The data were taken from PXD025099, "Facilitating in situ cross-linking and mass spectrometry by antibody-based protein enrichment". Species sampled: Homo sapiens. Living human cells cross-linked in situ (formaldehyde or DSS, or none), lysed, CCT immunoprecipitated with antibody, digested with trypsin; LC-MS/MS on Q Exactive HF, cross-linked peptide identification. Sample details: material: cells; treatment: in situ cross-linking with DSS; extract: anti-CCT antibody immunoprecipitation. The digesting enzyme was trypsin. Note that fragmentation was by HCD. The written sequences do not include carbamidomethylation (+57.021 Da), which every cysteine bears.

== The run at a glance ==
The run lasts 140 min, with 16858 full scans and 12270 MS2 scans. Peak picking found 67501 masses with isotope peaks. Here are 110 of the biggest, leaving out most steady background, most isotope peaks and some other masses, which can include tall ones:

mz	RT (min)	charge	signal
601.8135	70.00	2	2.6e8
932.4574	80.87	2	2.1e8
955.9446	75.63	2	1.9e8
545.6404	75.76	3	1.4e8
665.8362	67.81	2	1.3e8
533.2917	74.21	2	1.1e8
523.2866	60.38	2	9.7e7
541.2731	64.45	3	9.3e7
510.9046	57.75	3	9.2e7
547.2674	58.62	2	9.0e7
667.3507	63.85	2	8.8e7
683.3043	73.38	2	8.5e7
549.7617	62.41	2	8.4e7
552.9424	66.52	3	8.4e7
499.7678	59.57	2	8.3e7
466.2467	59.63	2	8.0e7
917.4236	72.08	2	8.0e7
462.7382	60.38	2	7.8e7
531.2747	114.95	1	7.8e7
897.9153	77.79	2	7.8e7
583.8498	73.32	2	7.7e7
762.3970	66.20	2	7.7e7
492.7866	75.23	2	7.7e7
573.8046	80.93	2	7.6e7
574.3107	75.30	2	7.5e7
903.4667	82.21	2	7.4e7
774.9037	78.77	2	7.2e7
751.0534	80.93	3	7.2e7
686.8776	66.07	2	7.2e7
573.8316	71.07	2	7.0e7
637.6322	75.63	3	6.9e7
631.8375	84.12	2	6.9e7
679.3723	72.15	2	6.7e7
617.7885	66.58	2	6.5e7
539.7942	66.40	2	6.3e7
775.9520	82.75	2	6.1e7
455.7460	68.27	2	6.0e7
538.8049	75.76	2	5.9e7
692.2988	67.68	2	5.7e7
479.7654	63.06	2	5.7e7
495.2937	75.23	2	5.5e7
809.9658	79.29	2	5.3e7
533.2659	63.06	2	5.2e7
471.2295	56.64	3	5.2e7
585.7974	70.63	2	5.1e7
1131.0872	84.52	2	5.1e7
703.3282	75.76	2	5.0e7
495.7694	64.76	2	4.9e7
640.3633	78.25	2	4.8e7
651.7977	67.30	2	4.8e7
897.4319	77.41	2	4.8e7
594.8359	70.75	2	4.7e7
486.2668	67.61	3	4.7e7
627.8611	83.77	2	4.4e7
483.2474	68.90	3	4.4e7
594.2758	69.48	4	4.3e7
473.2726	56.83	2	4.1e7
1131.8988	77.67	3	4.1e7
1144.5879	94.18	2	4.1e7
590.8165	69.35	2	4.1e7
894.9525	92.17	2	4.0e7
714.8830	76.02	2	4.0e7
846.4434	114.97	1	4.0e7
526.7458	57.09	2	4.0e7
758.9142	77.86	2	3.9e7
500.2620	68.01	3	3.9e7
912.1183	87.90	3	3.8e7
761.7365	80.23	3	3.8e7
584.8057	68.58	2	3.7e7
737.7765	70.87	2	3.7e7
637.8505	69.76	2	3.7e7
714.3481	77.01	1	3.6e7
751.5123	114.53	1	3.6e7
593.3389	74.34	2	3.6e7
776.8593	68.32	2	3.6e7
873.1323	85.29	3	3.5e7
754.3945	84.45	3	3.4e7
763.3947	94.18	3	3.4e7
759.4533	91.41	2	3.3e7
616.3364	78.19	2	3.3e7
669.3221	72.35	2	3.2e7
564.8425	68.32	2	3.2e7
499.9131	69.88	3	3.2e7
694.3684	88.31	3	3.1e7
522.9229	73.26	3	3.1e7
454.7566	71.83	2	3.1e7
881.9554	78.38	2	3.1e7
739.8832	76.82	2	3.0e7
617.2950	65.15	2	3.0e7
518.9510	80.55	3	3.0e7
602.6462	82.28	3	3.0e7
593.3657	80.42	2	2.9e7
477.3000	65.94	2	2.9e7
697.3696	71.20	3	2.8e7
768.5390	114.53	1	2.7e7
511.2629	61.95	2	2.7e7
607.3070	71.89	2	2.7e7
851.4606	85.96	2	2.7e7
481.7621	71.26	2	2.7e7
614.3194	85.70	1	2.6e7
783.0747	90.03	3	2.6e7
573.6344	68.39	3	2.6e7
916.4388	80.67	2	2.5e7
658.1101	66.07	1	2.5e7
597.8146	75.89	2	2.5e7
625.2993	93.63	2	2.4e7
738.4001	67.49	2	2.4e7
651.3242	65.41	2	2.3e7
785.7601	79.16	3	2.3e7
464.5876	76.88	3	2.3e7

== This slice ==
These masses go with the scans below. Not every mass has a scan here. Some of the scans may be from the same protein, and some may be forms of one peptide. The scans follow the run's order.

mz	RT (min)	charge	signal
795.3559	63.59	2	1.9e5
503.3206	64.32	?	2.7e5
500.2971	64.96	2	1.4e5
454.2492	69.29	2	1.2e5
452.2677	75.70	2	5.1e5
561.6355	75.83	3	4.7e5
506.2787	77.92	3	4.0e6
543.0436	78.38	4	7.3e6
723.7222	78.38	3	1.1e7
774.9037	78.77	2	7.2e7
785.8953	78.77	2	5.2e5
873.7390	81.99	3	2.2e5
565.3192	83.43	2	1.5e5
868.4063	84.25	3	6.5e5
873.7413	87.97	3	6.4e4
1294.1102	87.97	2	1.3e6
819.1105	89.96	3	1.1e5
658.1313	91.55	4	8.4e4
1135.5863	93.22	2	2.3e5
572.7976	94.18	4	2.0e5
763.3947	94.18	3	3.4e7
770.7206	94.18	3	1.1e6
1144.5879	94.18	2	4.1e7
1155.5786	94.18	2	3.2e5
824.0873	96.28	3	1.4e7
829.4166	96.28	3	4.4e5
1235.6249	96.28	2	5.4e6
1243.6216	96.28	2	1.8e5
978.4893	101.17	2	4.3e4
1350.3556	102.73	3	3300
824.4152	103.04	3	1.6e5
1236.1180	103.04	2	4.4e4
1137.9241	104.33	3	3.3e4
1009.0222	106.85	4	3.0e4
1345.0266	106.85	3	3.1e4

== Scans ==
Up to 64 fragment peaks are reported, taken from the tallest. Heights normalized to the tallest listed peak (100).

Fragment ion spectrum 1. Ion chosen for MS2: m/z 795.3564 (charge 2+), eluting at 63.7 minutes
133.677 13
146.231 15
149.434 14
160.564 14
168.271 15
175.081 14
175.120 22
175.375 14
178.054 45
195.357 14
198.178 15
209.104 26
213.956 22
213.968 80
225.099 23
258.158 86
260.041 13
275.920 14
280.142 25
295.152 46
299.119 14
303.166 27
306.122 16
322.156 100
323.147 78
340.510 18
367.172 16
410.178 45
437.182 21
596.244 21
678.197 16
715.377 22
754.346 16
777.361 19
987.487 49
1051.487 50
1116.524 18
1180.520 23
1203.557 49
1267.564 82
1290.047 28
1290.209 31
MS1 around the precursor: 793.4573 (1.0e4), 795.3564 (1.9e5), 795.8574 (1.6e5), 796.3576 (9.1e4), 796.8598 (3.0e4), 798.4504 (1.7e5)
Peptide call: [Carbamyl]-AAHSEGNTTAGLDM[Oxidation]R (leaning, 75%)
From: T-complex protein 1 subunit beta (CCT2, P78371), if the peptide is right
Labelled peaks: [(175.120, "y1"), (322.156, "y2"), (437.182, "y3"), (1051.487, "y10"), (1180.520, "y11"), (1267.564, "y12"), (323.147, "b3"), (410.178, "b4"), (596.244, "b6"), (258.158, "y2-CH4SO"), (715.377, "y7-CH4SO"), (987.487, "y10-CH4SO"), (1116.524, "y11-CH4SO"), (1203.557, "y12-CH4SO"), (295.152, "a3")]

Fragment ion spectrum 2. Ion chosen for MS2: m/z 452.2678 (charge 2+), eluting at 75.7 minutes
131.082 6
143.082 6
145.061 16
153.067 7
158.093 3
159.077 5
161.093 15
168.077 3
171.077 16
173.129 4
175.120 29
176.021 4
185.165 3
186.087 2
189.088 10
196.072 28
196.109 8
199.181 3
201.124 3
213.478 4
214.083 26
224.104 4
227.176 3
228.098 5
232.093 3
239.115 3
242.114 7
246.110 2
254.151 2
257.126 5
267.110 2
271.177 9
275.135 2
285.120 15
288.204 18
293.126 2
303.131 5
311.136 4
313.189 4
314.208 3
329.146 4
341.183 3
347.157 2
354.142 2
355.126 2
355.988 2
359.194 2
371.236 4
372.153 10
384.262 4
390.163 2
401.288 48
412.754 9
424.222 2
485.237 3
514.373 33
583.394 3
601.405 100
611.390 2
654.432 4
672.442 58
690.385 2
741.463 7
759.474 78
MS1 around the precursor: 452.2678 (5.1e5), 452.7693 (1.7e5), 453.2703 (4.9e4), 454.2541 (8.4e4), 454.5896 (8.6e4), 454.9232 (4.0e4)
Peptide call: [Carbamyl]-TSASIILR (fairly confident, 90%)
From: T-complex protein 1 subunit alpha (TCP1, P17987)
Labelled peaks: [(175.120, "y1"), (288.204, "y2"), (401.288, "y3"), (514.373, "y4"), (601.405, "y5"), (672.442, "y6"), (759.474, "y7"), (145.061, "b1"), (232.093, "b2"), (303.131, "b3"), (390.163, "b4"), (158.093, "y1-NH3"), (271.177, "y2-NH3"), (384.262, "y3-NH3"), (583.394, "y5-H2O"), (654.432, "y6-H2O"), (741.463, "y7-H2O"), (371.236, "y7-H2O++"), (214.083, "b2-H2O"), (285.120, "b3-H2O"), (372.153, "b4-H2O"), (485.237, "b5-H2O"), (275.135, "a3"), (131.082, "internal SA-CO"), (159.077, "internal SA"), (173.129, "internal SI-CO"), (199.181, "internal II-CO"), (201.124, "internal SI"), (227.176, "internal II"), (228.098, "internal SAS-H2O"), (246.110, "internal SAS"), (314.208, "internal SII"), (359.194, "internal SASI")]

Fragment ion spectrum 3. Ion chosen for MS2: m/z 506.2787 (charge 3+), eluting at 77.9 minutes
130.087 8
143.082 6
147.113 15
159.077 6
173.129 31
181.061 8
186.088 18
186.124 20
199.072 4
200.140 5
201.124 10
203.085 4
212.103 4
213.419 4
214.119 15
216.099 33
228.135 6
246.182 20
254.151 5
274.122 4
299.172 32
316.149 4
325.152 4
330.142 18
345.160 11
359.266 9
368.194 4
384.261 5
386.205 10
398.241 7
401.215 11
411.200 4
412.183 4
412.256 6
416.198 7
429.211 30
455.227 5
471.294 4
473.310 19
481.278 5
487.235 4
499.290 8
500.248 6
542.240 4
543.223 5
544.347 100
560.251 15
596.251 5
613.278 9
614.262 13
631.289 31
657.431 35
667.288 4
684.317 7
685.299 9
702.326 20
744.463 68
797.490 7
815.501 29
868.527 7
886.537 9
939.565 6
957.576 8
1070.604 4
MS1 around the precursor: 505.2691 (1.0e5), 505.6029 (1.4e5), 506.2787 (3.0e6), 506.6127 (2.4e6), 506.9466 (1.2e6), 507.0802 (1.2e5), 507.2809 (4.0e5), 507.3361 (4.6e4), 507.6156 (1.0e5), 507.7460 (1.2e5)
Peptide call: SQNVMAAASIANIVK (confident, 99%)
From: T-complex protein 1 subunit alpha (TCP1, P17987)
Labelled peaks: [(147.113, "y1"), (246.182, "y2"), (359.266, "y3"), (473.310, "y4"), (544.347, "y5"), (657.431, "y6"), (744.463, "y7"), (815.501, "y8"), (886.537, "y9"), (957.576, "y10"), (216.099, "b2"), (330.142, "b3"), (429.211, "b4"), (560.251, "b5"), (631.289, "b6"), (702.326, "b7"), (130.087, "y1-NH3"), (797.490, "y8-H2O"), (868.527, "y9-H2O"), (939.565, "y10-H2O"), (1070.604, "y11-H2O"), (199.072, "b2-NH3"), (411.200, "b4-H2O"), (412.183, "b4-NH3"), (542.240, "b5-H2O"), (543.223, "b5-NH3"), (613.278, "b6-H2O"), (614.262, "b6-NH3"), (684.317, "b7-H2O"), (685.299, "b7-NH3"), (401.215, "a4"), (143.082, "internal AA"), (159.077, "internal AS"), (173.129, "internal SI-CO"), (186.088, "internal AN"), (186.124, "internal NV-CO"), (200.140, "internal NI-CO"), (201.124, "internal SI"), (203.085, "internal MA"), (214.119, "internal NV"), (228.135, "internal NI"), (274.122, "internal MAA"), (299.172, "internal IAN"), (345.160, "internal NVM"), (386.205, "internal SIAN"), (398.241, "internal ANIV"), (412.256, "internal IANI"), (416.198, "internal NVMA")]

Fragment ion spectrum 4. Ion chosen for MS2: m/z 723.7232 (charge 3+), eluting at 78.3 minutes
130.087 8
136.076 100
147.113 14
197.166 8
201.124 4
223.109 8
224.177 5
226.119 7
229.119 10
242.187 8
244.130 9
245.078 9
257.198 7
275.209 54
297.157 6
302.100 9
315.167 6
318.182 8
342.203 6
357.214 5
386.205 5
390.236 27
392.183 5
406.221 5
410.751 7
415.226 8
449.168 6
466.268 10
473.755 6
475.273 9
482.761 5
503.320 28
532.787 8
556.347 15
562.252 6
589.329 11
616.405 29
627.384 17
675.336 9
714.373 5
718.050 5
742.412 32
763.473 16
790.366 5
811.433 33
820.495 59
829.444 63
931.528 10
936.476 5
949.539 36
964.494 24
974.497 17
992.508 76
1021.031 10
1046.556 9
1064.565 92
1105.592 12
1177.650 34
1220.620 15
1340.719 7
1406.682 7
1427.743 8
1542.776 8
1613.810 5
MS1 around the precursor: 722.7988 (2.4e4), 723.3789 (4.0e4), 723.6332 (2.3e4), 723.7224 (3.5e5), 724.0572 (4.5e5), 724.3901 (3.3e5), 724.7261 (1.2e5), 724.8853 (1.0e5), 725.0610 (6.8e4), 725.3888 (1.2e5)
Peptide call: KLGGSLADSYLDEGFLLDKK (confident, 99%)
From: T-complex protein 1 subunit beta (CCT2, P78371)
Labelled peaks: [(147.113, "y1"), (275.209, "y2"), (390.236, "y3"), (503.320, "y4"), (616.405, "y5"), (763.473, "y6"), (820.495, "y7"), (410.751, "y7++"), (949.539, "y8"), (475.273, "y8++"), (1064.565, "y9"), (532.787, "y9++"), (1177.650, "y10"), (589.329, "y10++"), (1340.719, "y11"), (1427.743, "y12"), (714.373, "y12++"), (1542.776, "y13"), (1613.810, "y14"), (964.494, "y18++"), (1021.031, "y19++"), (242.187, "b2"), (556.347, "b6"), (627.384, "b7"), (742.412, "b8"), (829.444, "b9"), (415.226, "b9++"), (992.508, "b10"), (1105.592, "b11"), (1220.620, "b12"), (675.336, "b13++"), (1406.682, "b14"), (130.087, "y1-NH3"), (257.198, "y2-H2O"), (931.528, "y8-H2O"), (466.268, "y8-H2O++"), (1046.556, "y9-H2O"), (224.177, "b2-H2O"), (811.433, "b9-H2O"), (406.221, "b9-H2O++"), (974.497, "b10-H2O"), (718.050, "precursor-NH3+++"), (201.124, "internal SL"), (229.119, "internal LD"), (244.130, "internal DK"), (245.078, "internal DE"), (302.100, "internal DEG"), (315.167, "internal LGGS"), (318.182, "internal GFL"), (342.203, "internal LLD"), (357.214, "internal LDK"), (392.183, "internal YLD"), (449.168, "internal DEGF"), (136.076, "imm. Y")]

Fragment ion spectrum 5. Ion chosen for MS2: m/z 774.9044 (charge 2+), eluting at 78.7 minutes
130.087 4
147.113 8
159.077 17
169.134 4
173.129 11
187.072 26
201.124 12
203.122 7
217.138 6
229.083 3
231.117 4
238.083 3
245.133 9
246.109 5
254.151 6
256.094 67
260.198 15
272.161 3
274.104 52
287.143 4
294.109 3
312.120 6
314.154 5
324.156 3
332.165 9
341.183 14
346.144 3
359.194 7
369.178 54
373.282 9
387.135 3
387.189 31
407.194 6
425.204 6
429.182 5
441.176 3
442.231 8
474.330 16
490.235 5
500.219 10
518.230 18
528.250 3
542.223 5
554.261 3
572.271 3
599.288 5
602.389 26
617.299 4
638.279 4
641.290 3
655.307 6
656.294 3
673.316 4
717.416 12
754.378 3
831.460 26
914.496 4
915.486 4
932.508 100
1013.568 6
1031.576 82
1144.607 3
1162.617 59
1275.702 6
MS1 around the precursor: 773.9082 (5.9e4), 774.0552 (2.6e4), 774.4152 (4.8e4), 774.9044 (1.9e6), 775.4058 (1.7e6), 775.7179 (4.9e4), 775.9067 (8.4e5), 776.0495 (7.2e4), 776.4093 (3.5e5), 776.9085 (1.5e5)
Peptide call: DASLMVTNDGATILK (confident, 99%)
From: T-complex protein 1 subunit beta (CCT2, P78371)
Labelled peaks: [(147.113, "y1"), (260.198, "y2"), (373.282, "y3"), (474.330, "y4"), (602.389, "y6"), (717.416, "y7"), (831.460, "y8"), (932.508, "y9"), (1031.576, "y10"), (1162.617, "y11"), (1275.702, "y12"), (187.072, "b2"), (274.104, "b3"), (387.189, "b4"), (518.230, "b5"), (617.299, "b6"), (130.087, "y1-NH3"), (914.496, "y9-H2O"), (915.486, "y9-NH3"), (1013.568, "y10-H2O"), (1144.607, "y11-H2O"), (256.094, "b3-H2O"), (369.178, "b4-H2O"), (500.219, "b5-H2O"), (599.288, "b6-H2O"), (159.077, "a2"), (246.109, "a3"), (359.194, "a4"), (490.235, "a5"), (173.129, "internal SL-CO"), (201.124, "internal SL"), (203.122, "internal MV-CO"), (217.138, "internal LM-CO"), (231.117, "internal MV"), (245.133, "internal LM"), (254.151, "internal ASL-H2O"), (272.161, "internal ASL"), (314.154, "internal SLM-H2O"), (332.165, "internal SLM")]

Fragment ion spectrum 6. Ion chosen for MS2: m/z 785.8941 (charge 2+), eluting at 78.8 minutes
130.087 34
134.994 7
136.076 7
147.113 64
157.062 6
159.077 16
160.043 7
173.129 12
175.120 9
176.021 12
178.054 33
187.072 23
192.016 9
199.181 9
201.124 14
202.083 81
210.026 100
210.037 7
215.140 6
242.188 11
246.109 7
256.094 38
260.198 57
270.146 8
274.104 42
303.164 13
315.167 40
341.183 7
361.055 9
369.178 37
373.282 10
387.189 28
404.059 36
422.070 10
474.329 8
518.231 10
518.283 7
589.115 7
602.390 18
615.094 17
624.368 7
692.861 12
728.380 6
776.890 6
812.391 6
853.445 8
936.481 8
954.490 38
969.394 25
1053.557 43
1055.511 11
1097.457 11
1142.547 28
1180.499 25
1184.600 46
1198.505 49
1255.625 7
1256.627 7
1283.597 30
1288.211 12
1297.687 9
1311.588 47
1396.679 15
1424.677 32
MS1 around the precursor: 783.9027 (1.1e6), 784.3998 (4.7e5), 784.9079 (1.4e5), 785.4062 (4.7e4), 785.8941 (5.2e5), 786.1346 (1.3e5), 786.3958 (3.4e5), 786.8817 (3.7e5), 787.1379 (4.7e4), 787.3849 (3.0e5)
Against scan 5, the neutral mass is about 21.98 Da heavier. Recurring here: that scan's b3, b4, b5, y1, y2, y3, y4 and y6. Moved by the same mass: scan 5's y8 to 853.445, y9 to 954.490, y10 to 1053.557, y11 to 1184.600, y12 to 1297.687.
Peptide call: DASLMVTNDGATILK plus a sodium ion in place of a proton (+21.982 Da), site not determined (fairly confident, 90%)
From: T-complex protein 1 subunit beta (CCT2, P78371)
Labelled peaks: [(147.113, "y1"), (260.198, "y2"), (373.282, "y3"), (474.329, "y4"), (602.390, "y6"), (853.445, "y8"), (954.490, "y9"), (1053.557, "y10"), (1184.600, "y11"), (1297.687, "y12"), (692.861, "y13++"), (728.380, "y14++"), (187.072, "b2"), (274.104, "b3"), (387.189, "b4"), (518.231, "b5"), (969.394, "b9"), (1097.457, "b11"), (1198.505, "b12"), (1311.588, "b13"), (1424.677, "b14"), (130.087, "y1-NH3"), (242.188, "y2-H2O"), (936.481, "y9-H2O"), (518.283, "y10-H2O++"), (256.094, "b3-H2O"), (369.178, "b4-H2O"), (1180.499, "b12-H2O"), (159.077, "a2"), (246.109, "a3"), (1283.597, "a13"), (1396.679, "a14"), (776.890, "precursor-H2O++"), (173.129, "internal SL-CO"), (201.124, "internal SL"), (215.140, "internal TI"), (315.167, "internal VTN")]

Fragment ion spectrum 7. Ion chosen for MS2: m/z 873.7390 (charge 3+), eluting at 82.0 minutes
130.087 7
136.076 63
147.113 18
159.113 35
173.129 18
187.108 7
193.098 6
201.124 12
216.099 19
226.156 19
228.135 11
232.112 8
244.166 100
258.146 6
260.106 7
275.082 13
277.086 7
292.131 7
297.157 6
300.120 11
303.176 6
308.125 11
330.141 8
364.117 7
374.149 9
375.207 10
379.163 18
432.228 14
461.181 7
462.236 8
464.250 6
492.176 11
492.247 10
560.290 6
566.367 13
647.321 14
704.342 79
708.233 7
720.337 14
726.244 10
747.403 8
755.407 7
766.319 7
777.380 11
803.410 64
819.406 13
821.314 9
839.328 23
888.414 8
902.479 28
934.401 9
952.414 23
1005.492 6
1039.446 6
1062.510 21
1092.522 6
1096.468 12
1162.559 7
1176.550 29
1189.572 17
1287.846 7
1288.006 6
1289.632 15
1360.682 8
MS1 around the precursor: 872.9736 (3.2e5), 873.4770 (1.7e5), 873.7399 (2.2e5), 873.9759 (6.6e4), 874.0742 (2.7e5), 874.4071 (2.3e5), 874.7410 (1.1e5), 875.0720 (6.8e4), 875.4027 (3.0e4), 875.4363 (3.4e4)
Peptide call: SQM[Oxidation]ESM[Oxidation]LISGYALNCVVGSQGMPK (confident, 99%)
From: T-complex protein 1 subunit alpha (TCP1, P17987)
Labelled peaks: [(147.113, "y1"), (244.166, "y2"), (375.207, "y3"), (432.228, "y4"), (560.290, "y5"), (647.321, "y6"), (704.342, "y7"), (803.410, "y8"), (902.479, "y9"), (1062.510, "y10"), (1176.550, "y11"), (1289.632, "y12"), (1360.682, "y13"), (216.099, "b2"), (492.176, "b4"), (726.244, "b6"), (839.328, "b7"), (952.414, "b8"), (1039.446, "b9"), (1096.468, "b10"), (130.087, "y1-NH3"), (226.156, "y2-H2O"), (708.233, "b6-H2O"), (821.314, "b7-H2O"), (888.414, "b8-CH4SO"), (934.401, "b8-H2O"), (173.129, "internal IS-CO"), (201.124, "internal IS"), (228.135, "internal LN"), (232.112, "internal CV-CO"), (258.146, "internal ISG"), (260.106, "internal CV"), (275.082, "internal NC"), (277.086, "internal M[Oxidation]E"), (292.131, "internal GYA"), (308.125, "internal SGY"), (330.141, "internal GSQG"), (364.117, "internal M[Oxidation]ES"), (374.149, "internal NCV"), (379.163, "internal SGYA"), (462.236, "internal YALN"), (136.076, "imm. Y")]

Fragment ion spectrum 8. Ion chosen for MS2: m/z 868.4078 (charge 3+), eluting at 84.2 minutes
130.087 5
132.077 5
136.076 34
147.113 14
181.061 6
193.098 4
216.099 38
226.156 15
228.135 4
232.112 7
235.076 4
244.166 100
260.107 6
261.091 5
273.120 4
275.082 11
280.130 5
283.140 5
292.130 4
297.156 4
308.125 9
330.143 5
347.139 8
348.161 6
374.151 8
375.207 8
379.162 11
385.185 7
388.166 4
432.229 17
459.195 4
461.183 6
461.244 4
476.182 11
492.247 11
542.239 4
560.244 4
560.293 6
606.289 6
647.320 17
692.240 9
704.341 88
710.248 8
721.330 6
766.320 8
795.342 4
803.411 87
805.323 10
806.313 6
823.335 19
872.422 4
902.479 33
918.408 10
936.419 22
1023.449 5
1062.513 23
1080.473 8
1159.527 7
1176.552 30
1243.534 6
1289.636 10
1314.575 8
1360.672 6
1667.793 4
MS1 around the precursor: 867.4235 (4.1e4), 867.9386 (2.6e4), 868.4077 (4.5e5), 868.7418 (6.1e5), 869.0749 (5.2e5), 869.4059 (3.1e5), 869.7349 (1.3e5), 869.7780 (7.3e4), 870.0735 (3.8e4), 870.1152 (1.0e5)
Against scan 7, the neutral mass is about 15.99 Da lighter. The peaks in common include that scan's y6, y7, y8, y9, y10, y11, y12 and y13. Shifted by that mass: scan 7's b4 to 476.182, b6 to 710.248, b7 to 823.335, b8 to 936.419, b9 to 1023.449.
Peptide call: SQMESM[Oxidation]LISGYALNCVVGSQGMPK (confident, 99%)
From: T-complex protein 1 subunit alpha (TCP1, P17987)
Labelled peaks: [(147.113, "y1"), (244.166, "y2"), (375.207, "y3"), (432.229, "y4"), (560.293, "y5"), (647.320, "y6"), (704.341, "y7"), (803.411, "y8"), (902.479, "y9"), (1062.513, "y10"), (1176.552, "y11"), (1289.636, "y12"), (1360.672, "y13"), (1667.793, "y16"), (216.099, "b2"), (347.139, "b3"), (476.182, "b4"), (710.248, "b6"), (823.335, "b7"), (936.419, "b8"), (1023.449, "b9"), (1080.473, "b10"), (1243.534, "b11"), (1314.575, "b12"), (130.087, "y1-NH3"), (226.156, "y2-H2O"), (1159.527, "y11-NH3"), (692.240, "b6-H2O"), (805.323, "b7-H2O"), (806.313, "b7-NH3"), (872.422, "b8-CH4SO"), (918.408, "b8-H2O"), (795.342, "a7"), (228.135, "internal LN"), (232.112, "internal QM-CO"), (235.076, "internal SM[Oxidation]"), (260.107, "internal QM"), (261.091, "internal ME"), (273.120, "internal GSQ"), (275.082, "internal NC"), (292.130, "internal GYA"), (308.125, "internal SGY"), (330.143, "internal GSQG"), (348.161, "internal SM[Oxidation]L"), (374.151, "internal NCV"), (379.162, "internal SGYA"), (388.166, "internal LNC"), (461.244, "internal SM[Oxidation]LI"), (136.076, "imm. Y")]

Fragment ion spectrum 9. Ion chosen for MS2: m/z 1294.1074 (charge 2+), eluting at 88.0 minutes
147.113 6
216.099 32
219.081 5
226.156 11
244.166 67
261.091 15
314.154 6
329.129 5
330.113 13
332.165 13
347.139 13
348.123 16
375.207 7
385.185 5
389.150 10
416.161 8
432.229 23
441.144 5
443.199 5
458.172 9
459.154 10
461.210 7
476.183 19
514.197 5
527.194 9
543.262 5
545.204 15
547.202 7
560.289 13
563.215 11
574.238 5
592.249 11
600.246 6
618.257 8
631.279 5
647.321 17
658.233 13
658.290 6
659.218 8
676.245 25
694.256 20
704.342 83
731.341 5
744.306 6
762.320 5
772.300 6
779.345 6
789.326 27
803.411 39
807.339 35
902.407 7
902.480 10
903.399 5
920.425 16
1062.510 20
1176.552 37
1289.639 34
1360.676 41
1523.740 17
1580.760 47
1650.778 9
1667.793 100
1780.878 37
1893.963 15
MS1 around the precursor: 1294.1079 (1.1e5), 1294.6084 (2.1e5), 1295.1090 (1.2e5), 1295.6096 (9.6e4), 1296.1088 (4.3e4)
Relative to scan 8, this peptide measures about 16.00 Da lighter. The peaks in common include that scan's y7, y8, y9, y10, y11, y12, y13 and y16. Shifted by that mass: scan 8's b6 to 694.256, b7 to 807.339, b8 to 920.425.
Peptide call: SQMESMLISGYALNCVVGSQGMPK (confident, 99%)
From: T-complex protein 1 subunit alpha (TCP1, P17987)
Labelled peaks: [(147.113, "y1"), (244.166, "y2"), (375.207, "y3"), (432.229, "y4"), (560.289, "y5"), (647.321, "y6"), (704.342, "y7"), (803.411, "y8"), (902.480, "y9"), (1062.510, "y10"), (1176.552, "y11"), (1289.639, "y12"), (1360.676, "y13"), (1523.740, "y14"), (1580.760, "y15"), (1667.793, "y16"), (1780.878, "y17"), (1893.963, "y18"), (216.099, "b2"), (347.139, "b3"), (476.183, "b4"), (563.215, "b5"), (694.256, "b6"), (807.339, "b7"), (920.425, "b8"), (226.156, "y2-H2O"), (543.262, "y5-NH3"), (1650.778, "y16-NH3"), (329.129, "b3-H2O"), (330.113, "b3-NH3"), (458.172, "b4-H2O"), (459.154, "b4-NH3"), (545.204, "b5-H2O"), (676.245, "b6-H2O"), (789.326, "b7-H2O"), (902.407, "b8-H2O"), (903.399, "b8-NH3"), (779.345, "a7"), (219.081, "internal SM"), (261.091, "internal ME"), (314.154, "internal SML-H2O"), (332.165, "internal SML"), (348.123, "internal MES"), (389.150, "internal QME"), (461.210, "internal ESML")]

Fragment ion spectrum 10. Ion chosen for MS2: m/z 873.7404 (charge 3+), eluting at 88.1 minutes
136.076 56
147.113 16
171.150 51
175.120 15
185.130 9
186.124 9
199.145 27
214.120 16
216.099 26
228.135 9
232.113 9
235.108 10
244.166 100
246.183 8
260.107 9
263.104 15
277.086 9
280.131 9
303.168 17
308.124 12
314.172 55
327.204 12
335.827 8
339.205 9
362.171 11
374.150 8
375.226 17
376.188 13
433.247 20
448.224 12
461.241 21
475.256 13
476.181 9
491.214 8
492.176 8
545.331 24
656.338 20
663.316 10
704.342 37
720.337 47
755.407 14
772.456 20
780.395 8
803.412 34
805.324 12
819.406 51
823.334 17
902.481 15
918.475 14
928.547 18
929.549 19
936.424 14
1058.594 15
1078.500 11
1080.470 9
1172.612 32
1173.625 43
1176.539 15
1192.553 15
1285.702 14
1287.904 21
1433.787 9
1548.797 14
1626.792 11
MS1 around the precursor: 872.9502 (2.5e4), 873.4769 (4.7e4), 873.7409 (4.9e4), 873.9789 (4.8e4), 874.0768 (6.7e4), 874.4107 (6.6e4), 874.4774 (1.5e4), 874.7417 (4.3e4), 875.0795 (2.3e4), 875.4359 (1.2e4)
Same precursor as scan 7, but 6 min later. A modification may sit on another residue here, which would move the fragments between the two sites. The peaks in common include scan 7's b2, b4, y1 and y2.
Peptide call: SQM[Oxidation]ESMLISGYALNCVVGSQGM[Oxidation]PK (tentative, 50%); else SQMESM[Oxidation]LISGYALNCVVGSQGM[Oxidation]PK (tentative, 45%)
From: T-complex protein 1 subunit alpha (TCP1, P17987)
Labelled peaks (first sequence): [(147.113, "y1"), (244.166, "y2"), (448.224, "y4"), (663.316, "y6"), (720.337, "y7"), (819.406, "y8"), (918.475, "y9"), (1078.500, "y10"), (1192.553, "y11"), (216.099, "b2"), (492.176, "b4"), (823.334, "b7"), (936.424, "b8"), (1080.470, "b10"), (327.204, "y3-CH4SO"), (280.131, "y5-NH3++"), (656.338, "y7-CH4SO"), (755.407, "y8-CH4SO"), (805.324, "b7-H2O"), (308.124, "internal SGY"), (374.150, "internal NCV"), (136.076, "imm. Y")]

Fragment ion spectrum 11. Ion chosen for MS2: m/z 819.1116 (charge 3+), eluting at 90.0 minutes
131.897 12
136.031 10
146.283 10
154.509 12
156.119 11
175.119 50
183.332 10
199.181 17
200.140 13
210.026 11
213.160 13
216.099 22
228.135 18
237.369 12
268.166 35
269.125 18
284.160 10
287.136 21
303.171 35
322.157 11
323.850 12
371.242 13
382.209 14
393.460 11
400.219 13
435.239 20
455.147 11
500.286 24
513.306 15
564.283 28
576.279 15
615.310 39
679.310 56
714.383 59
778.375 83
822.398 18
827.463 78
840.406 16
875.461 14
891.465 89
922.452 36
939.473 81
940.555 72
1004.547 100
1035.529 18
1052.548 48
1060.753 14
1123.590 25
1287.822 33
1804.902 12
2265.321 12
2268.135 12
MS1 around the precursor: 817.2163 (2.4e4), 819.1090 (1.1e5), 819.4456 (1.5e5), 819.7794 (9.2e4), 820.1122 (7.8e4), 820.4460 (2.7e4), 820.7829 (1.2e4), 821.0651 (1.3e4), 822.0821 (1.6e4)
Peptide call: QLLHSCTVIATNILLVDEIM[Oxidation]R (confident, 99%)
From: T-complex protein 1 subunit zeta (CCT6A, P40227) (or a close relative)
Labelled peaks: [(175.119, "y1"), (322.157, "y2"), (435.239, "y3"), (564.283, "y4"), (679.310, "y5"), (778.375, "y6"), (891.465, "y7"), (1004.547, "y8"), (840.406, "b7"), (939.473, "b8"), (1052.548, "b9"), (1123.590, "b10"), (371.242, "y3-CH4SO"), (500.286, "y4-CH4SO"), (615.310, "y5-CH4SO"), (714.383, "y6-CH4SO"), (827.463, "y7-CH4SO"), (940.555, "y8-CH4SO"), (822.398, "b7-H2O"), (922.452, "b8-NH3"), (1035.529, "b9-NH3"), (200.140, "internal NI-CO"), (213.160, "internal VI"), (216.099, "internal TN"), (228.135, "internal NI"), (269.125, "internal ATN-H2O"), (287.136, "internal ATN"), (400.219, "internal IATN")]

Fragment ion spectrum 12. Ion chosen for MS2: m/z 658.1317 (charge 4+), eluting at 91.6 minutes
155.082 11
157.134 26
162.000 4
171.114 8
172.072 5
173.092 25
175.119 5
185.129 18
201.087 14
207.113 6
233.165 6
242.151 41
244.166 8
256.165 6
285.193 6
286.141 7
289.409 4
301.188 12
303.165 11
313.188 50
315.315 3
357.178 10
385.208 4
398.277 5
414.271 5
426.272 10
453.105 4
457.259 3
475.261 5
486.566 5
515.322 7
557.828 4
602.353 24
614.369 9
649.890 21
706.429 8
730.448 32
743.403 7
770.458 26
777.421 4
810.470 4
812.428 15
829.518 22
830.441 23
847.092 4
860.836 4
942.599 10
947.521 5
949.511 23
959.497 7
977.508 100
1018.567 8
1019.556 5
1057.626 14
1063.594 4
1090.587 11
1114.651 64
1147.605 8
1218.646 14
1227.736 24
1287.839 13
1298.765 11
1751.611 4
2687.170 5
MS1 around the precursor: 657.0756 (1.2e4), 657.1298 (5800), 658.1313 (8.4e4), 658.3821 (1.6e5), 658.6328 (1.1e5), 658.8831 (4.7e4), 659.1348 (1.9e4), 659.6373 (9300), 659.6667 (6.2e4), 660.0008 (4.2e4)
Peptide call: AETARLTSFIGAIAIGDLVKSTLGPK (confident, 99%)
From: T-complex protein 1 subunit beta (CCT2, P78371)
Labelled peaks: [(244.166, "y2"), (301.188, "y3"), (414.271, "y4"), (515.322, "y5"), (602.353, "y6"), (730.448, "y7"), (829.518, "y8"), (942.599, "y9"), (1057.626, "y10"), (1114.651, "y11"), (557.828, "y11++"), (1227.736, "y12"), (614.369, "y12++"), (1298.765, "y13"), (649.890, "y13++"), (706.429, "y14++"), (770.458, "y16++"), (810.470, "y24+++"), (201.087, "b2"), (743.403, "b7"), (830.441, "b8"), (977.508, "b9"), (1090.587, "b10"), (1147.605, "b11"), (1218.646, "b12"), (812.428, "b8-H2O"), (959.497, "b9-H2O"), (173.092, "a2"), (949.511, "a9"), (155.082, "internal GP"), (157.134, "internal AI-CO"), (171.114, "internal IG"), (185.129, "internal AI"), (242.151, "internal IGA"), (256.165, "internal AIA"), (286.141, "internal IGD"), (313.188, "internal GAIA"), (357.178, "internal AIGD"), (385.208, "internal GDLV")]

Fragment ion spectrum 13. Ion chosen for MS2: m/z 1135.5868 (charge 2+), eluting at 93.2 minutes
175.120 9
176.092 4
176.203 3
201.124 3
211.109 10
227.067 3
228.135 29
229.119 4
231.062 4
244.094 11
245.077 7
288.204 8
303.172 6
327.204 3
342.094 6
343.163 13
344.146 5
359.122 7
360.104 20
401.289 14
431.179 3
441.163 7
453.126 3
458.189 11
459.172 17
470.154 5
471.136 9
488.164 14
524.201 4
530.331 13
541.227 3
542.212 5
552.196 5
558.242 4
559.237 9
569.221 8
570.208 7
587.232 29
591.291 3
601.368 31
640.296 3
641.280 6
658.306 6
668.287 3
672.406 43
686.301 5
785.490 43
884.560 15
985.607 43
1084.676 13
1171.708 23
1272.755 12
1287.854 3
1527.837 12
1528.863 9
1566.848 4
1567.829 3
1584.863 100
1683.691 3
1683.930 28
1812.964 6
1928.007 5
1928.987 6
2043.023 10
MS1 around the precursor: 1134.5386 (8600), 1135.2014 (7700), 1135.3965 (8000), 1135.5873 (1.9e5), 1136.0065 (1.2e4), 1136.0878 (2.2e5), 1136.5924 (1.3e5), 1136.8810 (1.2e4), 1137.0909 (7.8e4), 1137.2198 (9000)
Peptide call: VQDDEVGDGT[Dehydrated]TSVTVLAAELLR (tentative, 50%); else VQDDEVGD[Dehydrated]GTTSVTVLAAELLR (tentative, 40%)
From: T-complex protein 1 subunit beta (CCT2, P78371)
Labelled peaks (first sequence): [(175.120, "y1"), (288.204, "y2"), (401.289, "y3"), (530.331, "y4"), (601.368, "y5"), (672.406, "y6"), (785.490, "y7"), (884.560, "y8"), (985.607, "y9"), (1084.676, "y10"), (1171.708, "y11"), (1272.755, "y12"), (1527.837, "y15"), (1584.863, "y16"), (1683.930, "y17"), (1812.964, "y18"), (1928.007, "y19"), (2043.023, "y20"), (228.135, "b2"), (343.163, "b3"), (458.189, "b4"), (587.232, "b5"), (686.301, "b6"), (1566.848, "y16-H2O"), (1567.829, "y16-NH3"), (211.109, "b2-NH3"), (441.163, "b4-NH3"), (569.221, "b5-H2O"), (570.208, "b5-NH3"), (668.287, "b6-H2O"), (559.237, "a5"), (658.306, "a6"), (201.124, "internal VT"), (227.067, "internal DE-H2O"), (229.119, "internal EV"), (231.062, "internal DD"), (244.094, "internal QD"), (245.077, "internal DE"), (342.094, "internal DDE-H2O"), (344.146, "internal DEV"), (359.122, "internal QDD"), (360.104, "internal DDE"), (459.172, "internal DDEV"), (488.164, "internal QDDE")]

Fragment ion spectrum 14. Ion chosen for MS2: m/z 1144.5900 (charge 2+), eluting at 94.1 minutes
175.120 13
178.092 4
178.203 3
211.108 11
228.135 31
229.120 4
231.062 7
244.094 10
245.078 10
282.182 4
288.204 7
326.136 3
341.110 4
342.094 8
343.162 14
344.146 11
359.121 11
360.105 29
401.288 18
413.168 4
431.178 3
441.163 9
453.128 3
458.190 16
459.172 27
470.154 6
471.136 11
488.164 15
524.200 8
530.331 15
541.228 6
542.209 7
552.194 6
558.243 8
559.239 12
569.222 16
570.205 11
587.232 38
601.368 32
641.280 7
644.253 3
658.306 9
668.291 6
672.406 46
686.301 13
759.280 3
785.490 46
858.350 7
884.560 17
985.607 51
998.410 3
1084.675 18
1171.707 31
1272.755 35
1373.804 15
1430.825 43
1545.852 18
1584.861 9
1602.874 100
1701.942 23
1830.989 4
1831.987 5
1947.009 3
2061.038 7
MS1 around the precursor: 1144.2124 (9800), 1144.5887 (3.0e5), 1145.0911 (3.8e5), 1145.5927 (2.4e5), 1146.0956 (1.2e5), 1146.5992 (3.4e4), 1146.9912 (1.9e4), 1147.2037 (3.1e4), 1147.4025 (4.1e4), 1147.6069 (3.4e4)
Peptide call: VQDDEVGDGTTSVTVLAAELLR (confident, 99%)
From: T-complex protein 1 subunit beta (CCT2, P78371)
Labelled peaks: [(175.120, "y1"), (288.204, "y2"), (401.288, "y3"), (530.331, "y4"), (601.368, "y5"), (672.406, "y6"), (785.490, "y7"), (884.560, "y8"), (985.607, "y9"), (1084.675, "y10"), (1171.707, "y11"), (1272.755, "y12"), (1373.804, "y13"), (1430.825, "y14"), (1545.852, "y15"), (1602.874, "y16"), (1701.942, "y17"), (1830.989, "y18"), (2061.038, "y20"), (228.135, "b2"), (343.162, "b3"), (458.190, "b4"), (587.232, "b5"), (686.301, "b6"), (858.350, "b8"), (1584.861, "y16-H2O"), (211.108, "b2-NH3"), (326.136, "b3-NH3"), (441.163, "b4-NH3"), (569.222, "b5-H2O"), (570.205, "b5-NH3"), (668.291, "b6-H2O"), (998.410, "b10-H2O"), (559.239, "a5"), (658.306, "a6"), (229.120, "internal EV"), (231.062, "internal DD"), (244.094, "internal QD"), (245.078, "internal DE"), (342.094, "internal DDE-H2O"), (344.146, "internal DEV"), (359.121, "internal QDD"), (360.105, "internal DDE"), (459.172, "internal DDEV"), (488.164, "internal QDDE"), (1831.987, "y18 isotope")]

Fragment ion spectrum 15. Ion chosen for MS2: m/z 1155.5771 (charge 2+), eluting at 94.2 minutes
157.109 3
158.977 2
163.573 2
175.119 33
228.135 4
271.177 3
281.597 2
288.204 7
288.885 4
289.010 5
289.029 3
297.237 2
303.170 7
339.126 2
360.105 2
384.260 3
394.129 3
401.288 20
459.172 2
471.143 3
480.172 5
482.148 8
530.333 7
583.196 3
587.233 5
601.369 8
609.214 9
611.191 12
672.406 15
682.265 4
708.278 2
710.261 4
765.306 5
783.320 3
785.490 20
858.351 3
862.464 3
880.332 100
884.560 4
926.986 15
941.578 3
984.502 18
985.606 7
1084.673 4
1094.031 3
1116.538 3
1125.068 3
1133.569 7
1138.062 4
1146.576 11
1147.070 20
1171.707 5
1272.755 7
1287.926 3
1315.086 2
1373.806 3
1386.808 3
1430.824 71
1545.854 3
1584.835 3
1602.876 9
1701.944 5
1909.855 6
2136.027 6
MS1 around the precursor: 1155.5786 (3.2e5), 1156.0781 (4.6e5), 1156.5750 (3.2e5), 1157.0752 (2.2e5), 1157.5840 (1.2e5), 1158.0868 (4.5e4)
Compared with scan 14, the neutral mass is about 21.97 Da heavier. Shared peaks include scan 14's y10, y11, y12, y13, y14, y15, y16 and y17. Shifted by that mass: scan 14's b4 to 480.172, b5 to 609.214, b6 to 708.278, b8 to 880.332.
Peptide call: VQDDEVGDGTTSVTVLAAELLR plus a sodium ion in place of a proton (+21.982 Da), site not determined (fairly confident, 90%)
From: T-complex protein 1 subunit beta (CCT2, P78371)
Labelled peaks: [(175.119, "y1"), (288.204, "y2"), (401.288, "y3"), (530.333, "y4"), (601.369, "y5"), (672.406, "y6"), (785.490, "y7"), (884.560, "y8"), (985.606, "y9"), (1084.673, "y10"), (1171.707, "y11"), (1272.755, "y12"), (1373.806, "y13"), (1430.824, "y14"), (1545.854, "y15"), (1602.876, "y16"), (1701.944, "y17"), (228.135, "b2"), (480.172, "b4"), (609.214, "b5"), (708.278, "b6"), (765.306, "b7"), (880.332, "b8"), (1909.855, "b19"), (2136.027, "b21"), (157.109, "y1-H2O"), (271.177, "y2-NH3"), (384.260, "y3-NH3"), (1146.576, "precursor-H2O++"), (1147.070, "precursor-NH3++")]

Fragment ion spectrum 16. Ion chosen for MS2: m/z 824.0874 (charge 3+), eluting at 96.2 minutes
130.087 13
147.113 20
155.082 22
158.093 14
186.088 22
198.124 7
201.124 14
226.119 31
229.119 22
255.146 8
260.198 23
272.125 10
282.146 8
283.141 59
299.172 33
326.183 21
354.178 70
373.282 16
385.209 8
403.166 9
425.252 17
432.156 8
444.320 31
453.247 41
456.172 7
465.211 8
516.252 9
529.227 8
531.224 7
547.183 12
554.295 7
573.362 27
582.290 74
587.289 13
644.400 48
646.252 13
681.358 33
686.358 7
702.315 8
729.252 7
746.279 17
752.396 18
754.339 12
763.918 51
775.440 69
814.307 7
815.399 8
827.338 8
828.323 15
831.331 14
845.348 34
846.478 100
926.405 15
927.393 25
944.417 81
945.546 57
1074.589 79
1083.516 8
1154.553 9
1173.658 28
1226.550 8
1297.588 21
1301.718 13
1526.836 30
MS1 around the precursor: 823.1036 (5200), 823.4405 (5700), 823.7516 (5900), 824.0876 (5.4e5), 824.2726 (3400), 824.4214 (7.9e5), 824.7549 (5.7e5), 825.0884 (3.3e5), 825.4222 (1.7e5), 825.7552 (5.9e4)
Peptide call: NAIDDGCVVPGAGAVEVAMAEALIK (confident, 99%)
From: T-complex protein 1 subunit zeta (CCT6A, P40227)
Labelled peaks: [(147.113, "y1"), (260.198, "y2"), (373.282, "y3"), (444.320, "y4"), (573.362, "y5"), (644.400, "y6"), (775.440, "y7"), (846.478, "y8"), (945.546, "y9"), (1074.589, "y10"), (1173.658, "y11"), (1301.718, "y13"), (1526.836, "y16"), (763.918, "y16++"), (186.088, "b2"), (299.172, "b3"), (529.227, "b5"), (746.279, "b7"), (845.348, "b8"), (944.417, "b9"), (1226.550, "b13"), (1297.588, "b14"), (130.087, "y1-NH3"), (282.146, "b3-NH3"), (729.252, "b7-NH3"), (827.338, "b8-H2O"), (828.323, "b8-NH3"), (926.405, "b9-H2O"), (927.393, "b9-NH3"), (158.093, "a2"), (155.082, "internal PG"), (201.124, "internal ID-CO"), (226.119, "internal PGA"), (229.119, "internal ID"), (272.125, "internal AEA"), (283.141, "internal PGAG"), (354.178, "internal PGAGA"), (385.209, "internal AEAL"), (403.166, "internal AMAE"), (432.156, "internal DGCV"), (453.247, "internal PGAGAV")]

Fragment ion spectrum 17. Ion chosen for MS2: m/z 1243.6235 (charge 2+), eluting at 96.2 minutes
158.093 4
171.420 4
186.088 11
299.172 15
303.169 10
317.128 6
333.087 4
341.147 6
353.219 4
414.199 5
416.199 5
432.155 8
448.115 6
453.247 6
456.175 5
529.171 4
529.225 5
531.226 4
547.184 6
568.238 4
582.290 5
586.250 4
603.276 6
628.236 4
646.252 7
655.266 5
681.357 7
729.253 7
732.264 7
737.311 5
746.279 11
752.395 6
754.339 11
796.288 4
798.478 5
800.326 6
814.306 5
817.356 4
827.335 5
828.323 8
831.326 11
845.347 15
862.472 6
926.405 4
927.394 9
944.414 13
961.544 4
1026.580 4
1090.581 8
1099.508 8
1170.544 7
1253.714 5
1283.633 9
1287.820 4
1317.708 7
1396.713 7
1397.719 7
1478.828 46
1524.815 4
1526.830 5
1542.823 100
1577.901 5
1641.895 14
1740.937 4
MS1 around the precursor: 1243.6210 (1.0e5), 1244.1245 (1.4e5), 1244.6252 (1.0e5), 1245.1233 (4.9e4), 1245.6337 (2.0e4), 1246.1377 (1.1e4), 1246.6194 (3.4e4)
Relative to scan 16, this peptide measures about 15.99 Da heavier. Shared peaks include that scan's b2, b3, b5, b7, b8 and b9. Shifted by that mass: that scan's y8 to 862.472, y9 to 961.544, y10 to 1090.581, y13 to 1317.708, y16 to 1542.823.
Peptide call: NAIDDGCVVPGAGAVEVAM[Oxidation]AEALIK (confident, 99%)
From: T-complex protein 1 subunit zeta (CCT6A, P40227)
Labelled peaks: [(862.472, "y8"), (961.544, "y9"), (1090.581, "y10"), (1317.708, "y13"), (1542.823, "y16"), (1641.895, "y17"), (1740.937, "y18"), (186.088, "b2"), (299.172, "b3"), (414.199, "b4"), (529.225, "b5"), (586.250, "b6"), (746.279, "b7"), (845.347, "b8"), (944.414, "b9"), (798.478, "y8-CH4SO"), (1026.580, "y10-CH4SO"), (1253.714, "y13-CH4SO"), (1478.828, "y16-CH4SO"), (1524.815, "y16-H2O"), (1577.901, "y17-CH4SO"), (568.238, "b6-H2O"), (729.253, "b7-NH3"), (827.335, "b8-H2O"), (828.323, "b8-NH3"), (926.405, "b9-H2O"), (927.394, "b9-NH3"), (158.093, "a2"), (817.356, "a8"), (317.128, "internal GCV"), (333.087, "internal DGC"), (353.219, "internal VVPG"), (416.199, "internal GCVV"), (432.155, "internal DGCV"), (448.115, "internal DDGC"), (453.247, "internal PGAGAV")]

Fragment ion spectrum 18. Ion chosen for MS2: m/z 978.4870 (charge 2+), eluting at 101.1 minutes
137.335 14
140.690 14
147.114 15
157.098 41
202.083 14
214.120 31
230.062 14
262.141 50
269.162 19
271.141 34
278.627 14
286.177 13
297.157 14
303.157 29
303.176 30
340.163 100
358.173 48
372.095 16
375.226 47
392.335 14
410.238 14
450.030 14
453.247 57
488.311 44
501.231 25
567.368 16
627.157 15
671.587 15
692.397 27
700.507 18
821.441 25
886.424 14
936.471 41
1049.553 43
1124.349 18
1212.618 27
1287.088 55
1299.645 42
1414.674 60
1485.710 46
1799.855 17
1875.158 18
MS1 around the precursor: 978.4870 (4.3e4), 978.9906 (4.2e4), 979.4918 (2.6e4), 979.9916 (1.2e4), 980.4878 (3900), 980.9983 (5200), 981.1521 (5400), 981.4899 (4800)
Peptide call: [Carbamyl]-LGGSLADSYLDEGFLLDK (fairly confident, 90%)
From: T-complex protein 1 subunit beta (CCT2, P78371)
Labelled peaks: [(147.114, "y1"), (262.141, "y2"), (375.226, "y3"), (488.311, "y4"), (692.397, "y6"), (821.441, "y7"), (936.471, "y8"), (1049.553, "y9"), (1212.618, "y10"), (1299.645, "y11"), (1414.674, "y12"), (1485.710, "y13"), (1799.855, "y17"), (157.098, "b1"), (214.120, "b2"), (271.141, "b3"), (358.173, "b4"), (340.163, "b4-H2O"), (453.247, "b5-H2O"), (202.083, "internal GGS")]

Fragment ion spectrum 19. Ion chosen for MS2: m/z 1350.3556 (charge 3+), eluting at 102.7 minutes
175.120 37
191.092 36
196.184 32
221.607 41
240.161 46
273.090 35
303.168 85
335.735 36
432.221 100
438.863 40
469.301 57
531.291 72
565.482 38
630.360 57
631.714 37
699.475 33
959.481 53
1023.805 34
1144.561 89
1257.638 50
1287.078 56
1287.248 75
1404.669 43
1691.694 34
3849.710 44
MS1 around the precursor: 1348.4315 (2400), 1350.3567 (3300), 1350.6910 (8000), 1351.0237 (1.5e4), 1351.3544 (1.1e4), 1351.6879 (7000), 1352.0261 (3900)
Peptide call: RIAKASGATILSTLANLEGEETFEAAM[Oxidation]LGQAEEVVQER (tentative, 60%)
From: T-complex protein 1 subunit alpha (TCP1, P17987), if the peptide is right
Labelled peaks: [(175.120, "y1"), (432.221, "y3"), (531.291, "y4"), (630.360, "y5"), (959.481, "y8"), (1144.561, "y10"), (1257.638, "y11"), (1404.669, "y12")]

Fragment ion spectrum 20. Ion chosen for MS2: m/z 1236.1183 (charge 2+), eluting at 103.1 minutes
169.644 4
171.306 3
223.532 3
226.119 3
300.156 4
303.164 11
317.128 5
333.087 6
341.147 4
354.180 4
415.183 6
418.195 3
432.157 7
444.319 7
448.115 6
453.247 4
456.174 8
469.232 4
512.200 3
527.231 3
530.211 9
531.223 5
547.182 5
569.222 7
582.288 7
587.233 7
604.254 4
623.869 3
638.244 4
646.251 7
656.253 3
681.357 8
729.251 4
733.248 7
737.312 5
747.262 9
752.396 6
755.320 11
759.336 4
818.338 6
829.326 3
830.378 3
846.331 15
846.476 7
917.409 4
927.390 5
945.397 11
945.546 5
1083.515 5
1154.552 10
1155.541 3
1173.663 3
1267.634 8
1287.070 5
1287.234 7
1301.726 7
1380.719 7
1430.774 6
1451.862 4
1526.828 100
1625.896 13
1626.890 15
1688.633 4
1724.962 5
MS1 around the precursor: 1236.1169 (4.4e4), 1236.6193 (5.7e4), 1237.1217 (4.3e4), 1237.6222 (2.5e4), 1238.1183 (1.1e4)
Relative to scan 16, this peptide measures about 0.98 Da heavier. The peaks in common include that scan's y4, y8, y9, y11, y13 and y16. Shifted by that mass: scan 16's b3 to 300.156, b5 to 530.211, b7 to 747.262, b8 to 846.331, b9 to 945.397.
Peptide call: N[Deamidated]AIDDGCVVPGAGAVEVAMAEALIK (confident, 98%)
From: T-complex protein 1 subunit zeta (CCT6A, P40227)
Labelled peaks: [(444.319, "y4"), (846.476, "y8"), (945.546, "y9"), (1173.663, "y11"), (1301.726, "y13"), (1526.828, "y16"), (1625.896, "y17"), (1724.962, "y18"), (300.156, "b3"), (415.183, "b4"), (530.211, "b5"), (587.233, "b6"), (747.262, "b7"), (846.331, "b8"), (945.397, "b9"), (512.200, "b5-H2O"), (569.222, "b6-H2O"), (729.251, "b7-H2O"), (927.390, "b9-H2O"), (818.338, "a8"), (917.409, "a9"), (226.119, "internal PGA"), (317.128, "internal GCV"), (333.087, "internal DGC"), (354.180, "internal PGAGA"), (432.157, "internal DGCV"), (448.115, "internal DDGC"), (453.247, "internal PGAGAV"), (1626.890, "y17 isotope")]

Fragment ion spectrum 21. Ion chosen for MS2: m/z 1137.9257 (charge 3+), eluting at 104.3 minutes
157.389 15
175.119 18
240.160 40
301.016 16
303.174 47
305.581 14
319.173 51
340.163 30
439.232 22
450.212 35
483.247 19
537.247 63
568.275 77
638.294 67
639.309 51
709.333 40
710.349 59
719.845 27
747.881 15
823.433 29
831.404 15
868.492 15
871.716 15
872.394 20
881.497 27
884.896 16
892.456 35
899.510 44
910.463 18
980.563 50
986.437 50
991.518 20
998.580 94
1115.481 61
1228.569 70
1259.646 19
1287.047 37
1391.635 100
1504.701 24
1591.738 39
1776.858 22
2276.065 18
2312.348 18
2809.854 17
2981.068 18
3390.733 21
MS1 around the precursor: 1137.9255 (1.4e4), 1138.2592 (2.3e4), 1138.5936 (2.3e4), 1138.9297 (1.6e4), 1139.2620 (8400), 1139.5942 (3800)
Peptide call: RVLESKSVVPGGGAVEAALSIYLENYATSMGSR (fairly confident, 90%)
From: T-complex protein 1 subunit alpha (TCP1, P17987)
Labelled peaks: [(175.119, "y1"), (319.173, "y3"), (450.212, "y4"), (537.247, "y5"), (638.294, "y6"), (709.333, "y7"), (872.394, "y8"), (986.437, "y9"), (1115.481, "y10"), (1228.569, "y11"), (1391.635, "y12"), (1504.701, "y13"), (1591.738, "y14"), (340.163, "internal PGGGA"), (439.232, "internal PGGGAV")]

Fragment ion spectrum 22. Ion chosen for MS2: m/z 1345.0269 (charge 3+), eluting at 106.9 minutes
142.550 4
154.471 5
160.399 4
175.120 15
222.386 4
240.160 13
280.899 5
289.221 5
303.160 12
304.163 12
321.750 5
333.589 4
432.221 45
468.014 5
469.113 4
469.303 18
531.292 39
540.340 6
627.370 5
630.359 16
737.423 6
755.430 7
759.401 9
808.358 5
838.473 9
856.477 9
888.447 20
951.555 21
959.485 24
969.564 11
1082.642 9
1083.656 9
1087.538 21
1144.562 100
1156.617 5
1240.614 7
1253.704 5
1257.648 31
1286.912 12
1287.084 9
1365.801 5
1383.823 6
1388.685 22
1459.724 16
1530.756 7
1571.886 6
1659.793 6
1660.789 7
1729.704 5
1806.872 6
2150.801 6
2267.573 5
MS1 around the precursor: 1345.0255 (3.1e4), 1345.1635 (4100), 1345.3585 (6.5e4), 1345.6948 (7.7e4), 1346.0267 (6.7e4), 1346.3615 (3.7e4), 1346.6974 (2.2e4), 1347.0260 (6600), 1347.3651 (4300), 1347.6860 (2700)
Peptide call: RIAKASGATILSTLANLEGEETFEAAMLGQAEEVVQER (fairly confident, 90%)
From: T-complex protein 1 subunit alpha (TCP1, P17987)
Labelled peaks: [(175.120, "y1"), (304.163, "y2"), (432.221, "y3"), (531.292, "y4"), (630.359, "y5"), (759.401, "y6"), (888.447, "y7"), (959.485, "y8"), (1087.538, "y9"), (1144.562, "y10"), (1257.648, "y11"), (1388.685, "y12"), (1459.724, "y13"), (1530.756, "y14"), (1659.793, "y15"), (1806.872, "y16"), (1383.823, "b14"), (1240.614, "y11-NH3"), (627.370, "b13-NH3++"), (1660.789, "y15 isotope")]

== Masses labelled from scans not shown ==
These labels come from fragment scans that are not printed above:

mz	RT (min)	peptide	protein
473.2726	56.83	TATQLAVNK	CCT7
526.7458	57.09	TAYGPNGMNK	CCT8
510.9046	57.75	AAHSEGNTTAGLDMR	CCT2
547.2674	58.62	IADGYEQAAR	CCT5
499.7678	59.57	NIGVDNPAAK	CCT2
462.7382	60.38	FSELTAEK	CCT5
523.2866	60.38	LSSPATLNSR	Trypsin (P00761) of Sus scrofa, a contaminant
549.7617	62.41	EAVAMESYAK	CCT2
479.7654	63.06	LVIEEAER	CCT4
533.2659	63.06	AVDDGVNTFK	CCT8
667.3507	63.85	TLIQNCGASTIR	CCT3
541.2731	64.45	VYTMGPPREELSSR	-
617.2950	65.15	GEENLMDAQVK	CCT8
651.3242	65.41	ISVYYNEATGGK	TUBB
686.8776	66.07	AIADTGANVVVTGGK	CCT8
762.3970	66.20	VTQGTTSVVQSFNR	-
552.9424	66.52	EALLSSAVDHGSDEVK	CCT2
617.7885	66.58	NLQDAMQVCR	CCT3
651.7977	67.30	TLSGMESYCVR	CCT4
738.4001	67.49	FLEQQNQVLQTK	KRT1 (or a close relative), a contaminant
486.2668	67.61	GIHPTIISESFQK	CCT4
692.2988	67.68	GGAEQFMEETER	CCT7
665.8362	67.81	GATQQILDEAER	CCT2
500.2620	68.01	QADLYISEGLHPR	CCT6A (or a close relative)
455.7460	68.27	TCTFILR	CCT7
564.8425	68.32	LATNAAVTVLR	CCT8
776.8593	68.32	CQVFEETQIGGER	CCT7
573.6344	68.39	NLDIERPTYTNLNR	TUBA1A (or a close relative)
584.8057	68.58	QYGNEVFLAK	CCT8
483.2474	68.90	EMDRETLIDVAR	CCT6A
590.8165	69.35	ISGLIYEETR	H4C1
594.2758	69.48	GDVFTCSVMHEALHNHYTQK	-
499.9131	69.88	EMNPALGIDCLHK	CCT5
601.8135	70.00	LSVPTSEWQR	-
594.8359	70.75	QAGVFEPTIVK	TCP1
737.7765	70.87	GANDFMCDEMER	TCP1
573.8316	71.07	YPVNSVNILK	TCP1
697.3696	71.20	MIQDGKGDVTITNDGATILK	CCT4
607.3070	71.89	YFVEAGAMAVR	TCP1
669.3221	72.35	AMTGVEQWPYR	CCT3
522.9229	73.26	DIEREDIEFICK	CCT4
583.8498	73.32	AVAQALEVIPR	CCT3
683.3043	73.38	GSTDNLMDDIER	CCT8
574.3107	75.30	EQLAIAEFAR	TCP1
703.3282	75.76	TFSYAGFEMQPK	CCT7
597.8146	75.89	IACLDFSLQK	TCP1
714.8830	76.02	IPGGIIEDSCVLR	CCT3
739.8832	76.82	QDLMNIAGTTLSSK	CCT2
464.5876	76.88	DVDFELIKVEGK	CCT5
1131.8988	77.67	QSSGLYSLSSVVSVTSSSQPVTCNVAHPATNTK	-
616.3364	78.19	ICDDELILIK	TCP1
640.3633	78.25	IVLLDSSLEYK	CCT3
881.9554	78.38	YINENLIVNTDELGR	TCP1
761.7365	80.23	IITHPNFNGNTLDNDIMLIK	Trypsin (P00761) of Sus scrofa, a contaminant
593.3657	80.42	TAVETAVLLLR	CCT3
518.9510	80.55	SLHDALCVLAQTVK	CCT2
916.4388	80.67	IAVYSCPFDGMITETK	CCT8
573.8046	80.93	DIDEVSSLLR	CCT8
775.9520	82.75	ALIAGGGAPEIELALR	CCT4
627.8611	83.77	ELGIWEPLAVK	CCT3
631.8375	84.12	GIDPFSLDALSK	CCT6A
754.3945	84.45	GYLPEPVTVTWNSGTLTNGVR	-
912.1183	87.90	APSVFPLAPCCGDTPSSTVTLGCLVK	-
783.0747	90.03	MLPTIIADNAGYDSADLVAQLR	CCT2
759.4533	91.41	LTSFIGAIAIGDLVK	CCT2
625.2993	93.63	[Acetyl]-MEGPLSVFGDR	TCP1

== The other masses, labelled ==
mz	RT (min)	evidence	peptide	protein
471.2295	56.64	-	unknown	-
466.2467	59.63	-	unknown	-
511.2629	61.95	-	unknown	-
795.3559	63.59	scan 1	[Carbamyl]-AAHSEGNTTAGLDM[Oxidation]R (uncertain)	CCT2, if the peptide is right
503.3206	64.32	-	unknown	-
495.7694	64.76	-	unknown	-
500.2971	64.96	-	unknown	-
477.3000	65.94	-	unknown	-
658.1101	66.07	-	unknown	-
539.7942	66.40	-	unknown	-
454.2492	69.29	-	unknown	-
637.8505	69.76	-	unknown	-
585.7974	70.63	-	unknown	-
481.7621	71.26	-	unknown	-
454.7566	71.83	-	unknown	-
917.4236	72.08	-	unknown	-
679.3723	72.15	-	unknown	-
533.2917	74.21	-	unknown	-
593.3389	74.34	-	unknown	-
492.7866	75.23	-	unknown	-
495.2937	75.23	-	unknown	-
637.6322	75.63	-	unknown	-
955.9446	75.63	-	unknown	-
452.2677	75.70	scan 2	[Carbamyl]-TSASIILR	TCP1
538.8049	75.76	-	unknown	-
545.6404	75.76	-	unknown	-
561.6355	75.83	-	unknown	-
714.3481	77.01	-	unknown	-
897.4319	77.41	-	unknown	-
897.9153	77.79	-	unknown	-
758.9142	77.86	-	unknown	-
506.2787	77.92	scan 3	SQNVMAAASIANIVK	TCP1
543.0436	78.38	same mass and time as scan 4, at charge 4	KLGGSLADSYLDEGFLLDKK	CCT2
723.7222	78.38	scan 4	KLGGSLADSYLDEGFLLDKK	CCT2
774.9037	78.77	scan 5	DASLMVTNDGATILK	CCT2
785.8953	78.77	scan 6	DASLMVTNDGATILK with a sodium ion in place of a proton (+21.982 Da) (unlocalised)	CCT2
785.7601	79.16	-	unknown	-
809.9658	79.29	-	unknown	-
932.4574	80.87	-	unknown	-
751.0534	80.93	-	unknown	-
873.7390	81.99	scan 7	SQM[Oxidation]ESM[Oxidation]LISGYALNCVVGSQGMPK	TCP1
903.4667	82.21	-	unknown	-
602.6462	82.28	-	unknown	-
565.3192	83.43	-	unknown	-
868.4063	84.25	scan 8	SQMESM[Oxidation]LISGYALNCVVGSQGMPK	TCP1
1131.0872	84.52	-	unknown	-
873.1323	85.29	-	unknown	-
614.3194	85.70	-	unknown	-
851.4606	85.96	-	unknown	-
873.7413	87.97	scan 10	SQM[Oxidation]ESMLISGYALNCVVGSQGM[Oxidation]PK (site uncertain)	TCP1
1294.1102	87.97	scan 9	SQMESMLISGYALNCVVGSQGMPK	TCP1
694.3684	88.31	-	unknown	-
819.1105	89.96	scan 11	QLLHSCTVIATNILLVDEIM[Oxidation]R	CCT6A (or a close relative)
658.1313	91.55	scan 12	AETARLTSFIGAIAIGDLVKSTLGPK	CCT2
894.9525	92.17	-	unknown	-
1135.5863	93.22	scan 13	VQDDEVGDGT[Dehydrated]TSVTVLAAELLR (site uncertain)	CCT2
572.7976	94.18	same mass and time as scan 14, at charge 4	VQDDEVGDGTTSVTVLAAELLR	CCT2
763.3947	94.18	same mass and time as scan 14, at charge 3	VQDDEVGDGTTSVTVLAAELLR	CCT2
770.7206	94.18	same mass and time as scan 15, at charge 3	VQDDEVGDGTTSVTVLAAELLR and a sodium ion in place of a proton (+21.982 Da), position not fixed by the fragments	CCT2
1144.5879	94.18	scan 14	VQDDEVGDGTTSVTVLAAELLR	CCT2
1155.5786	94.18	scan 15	VQDDEVGDGTTSVTVLAAELLR + a sodium ion in place of a proton (+21.982 Da) (site open)	CCT2
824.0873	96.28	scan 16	NAIDDGCVVPGAGAVEVAMAEALIK	CCT6A
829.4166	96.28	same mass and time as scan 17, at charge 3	NAIDDGCVVPGAGAVEVAM[Oxidation]AEALIK	CCT6A
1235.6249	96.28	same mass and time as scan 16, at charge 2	NAIDDGCVVPGAGAVEVAMAEALIK	CCT6A
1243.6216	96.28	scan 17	NAIDDGCVVPGAGAVEVAM[Oxidation]AEALIK	CCT6A
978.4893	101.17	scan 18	[Carbamyl]-LGGSLADSYLDEGFLLDK	CCT2
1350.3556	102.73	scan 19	RIAKASGATILSTLANLEGEETFEAAM[Oxidation]LGQAEEVVQER (uncertain)	TCP1, if the peptide is right
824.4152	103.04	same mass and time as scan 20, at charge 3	N[Deamidated]AIDDGCVVPGAGAVEVAMAEALIK	CCT6A
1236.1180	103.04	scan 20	N[Deamidated]AIDDGCVVPGAGAVEVAMAEALIK	CCT6A
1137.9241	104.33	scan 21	RVLESKSVVPGGGAVEAALSIYLENYATSMGSR	TCP1
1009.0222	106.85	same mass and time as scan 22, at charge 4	RIAKASGATILSTLANLEGEETFEAAMLGQAEEVVQER	TCP1
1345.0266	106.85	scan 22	RIAKASGATILSTLANLEGEETFEAAMLGQAEEVVQER	TCP1
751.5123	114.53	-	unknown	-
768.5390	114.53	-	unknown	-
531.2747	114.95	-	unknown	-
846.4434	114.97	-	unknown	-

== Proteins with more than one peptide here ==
- Scans 2, 3, 7, 8, 9, 10, 21 and 22: 5 peptides of T-complex protein 1 subunit alpha (TCP1, P17987). These scans cover residues 19-33, 204-227, 318-355, 371-378 and 401-433 of its 556 residues. Scan 19 may belong here too.
- Scans 4, 5, 6, 12, 13, 14, 15 and 18: 5 peptides of T-complex protein 1 subunit beta (CCT2, P78371). These scans cover residues 21-46, 58-72, 90-111 and 204-223 of its 535 residues. Scan 1 may belong here too.
- Scans 11, 16, 17 and 20: 2 peptides of T-complex protein 1 subunit zeta (CCT6A, P40227). These scans cover residues 400-424 and 503-523 of its 531 residues. 1 of the peptides could also come from a close relative.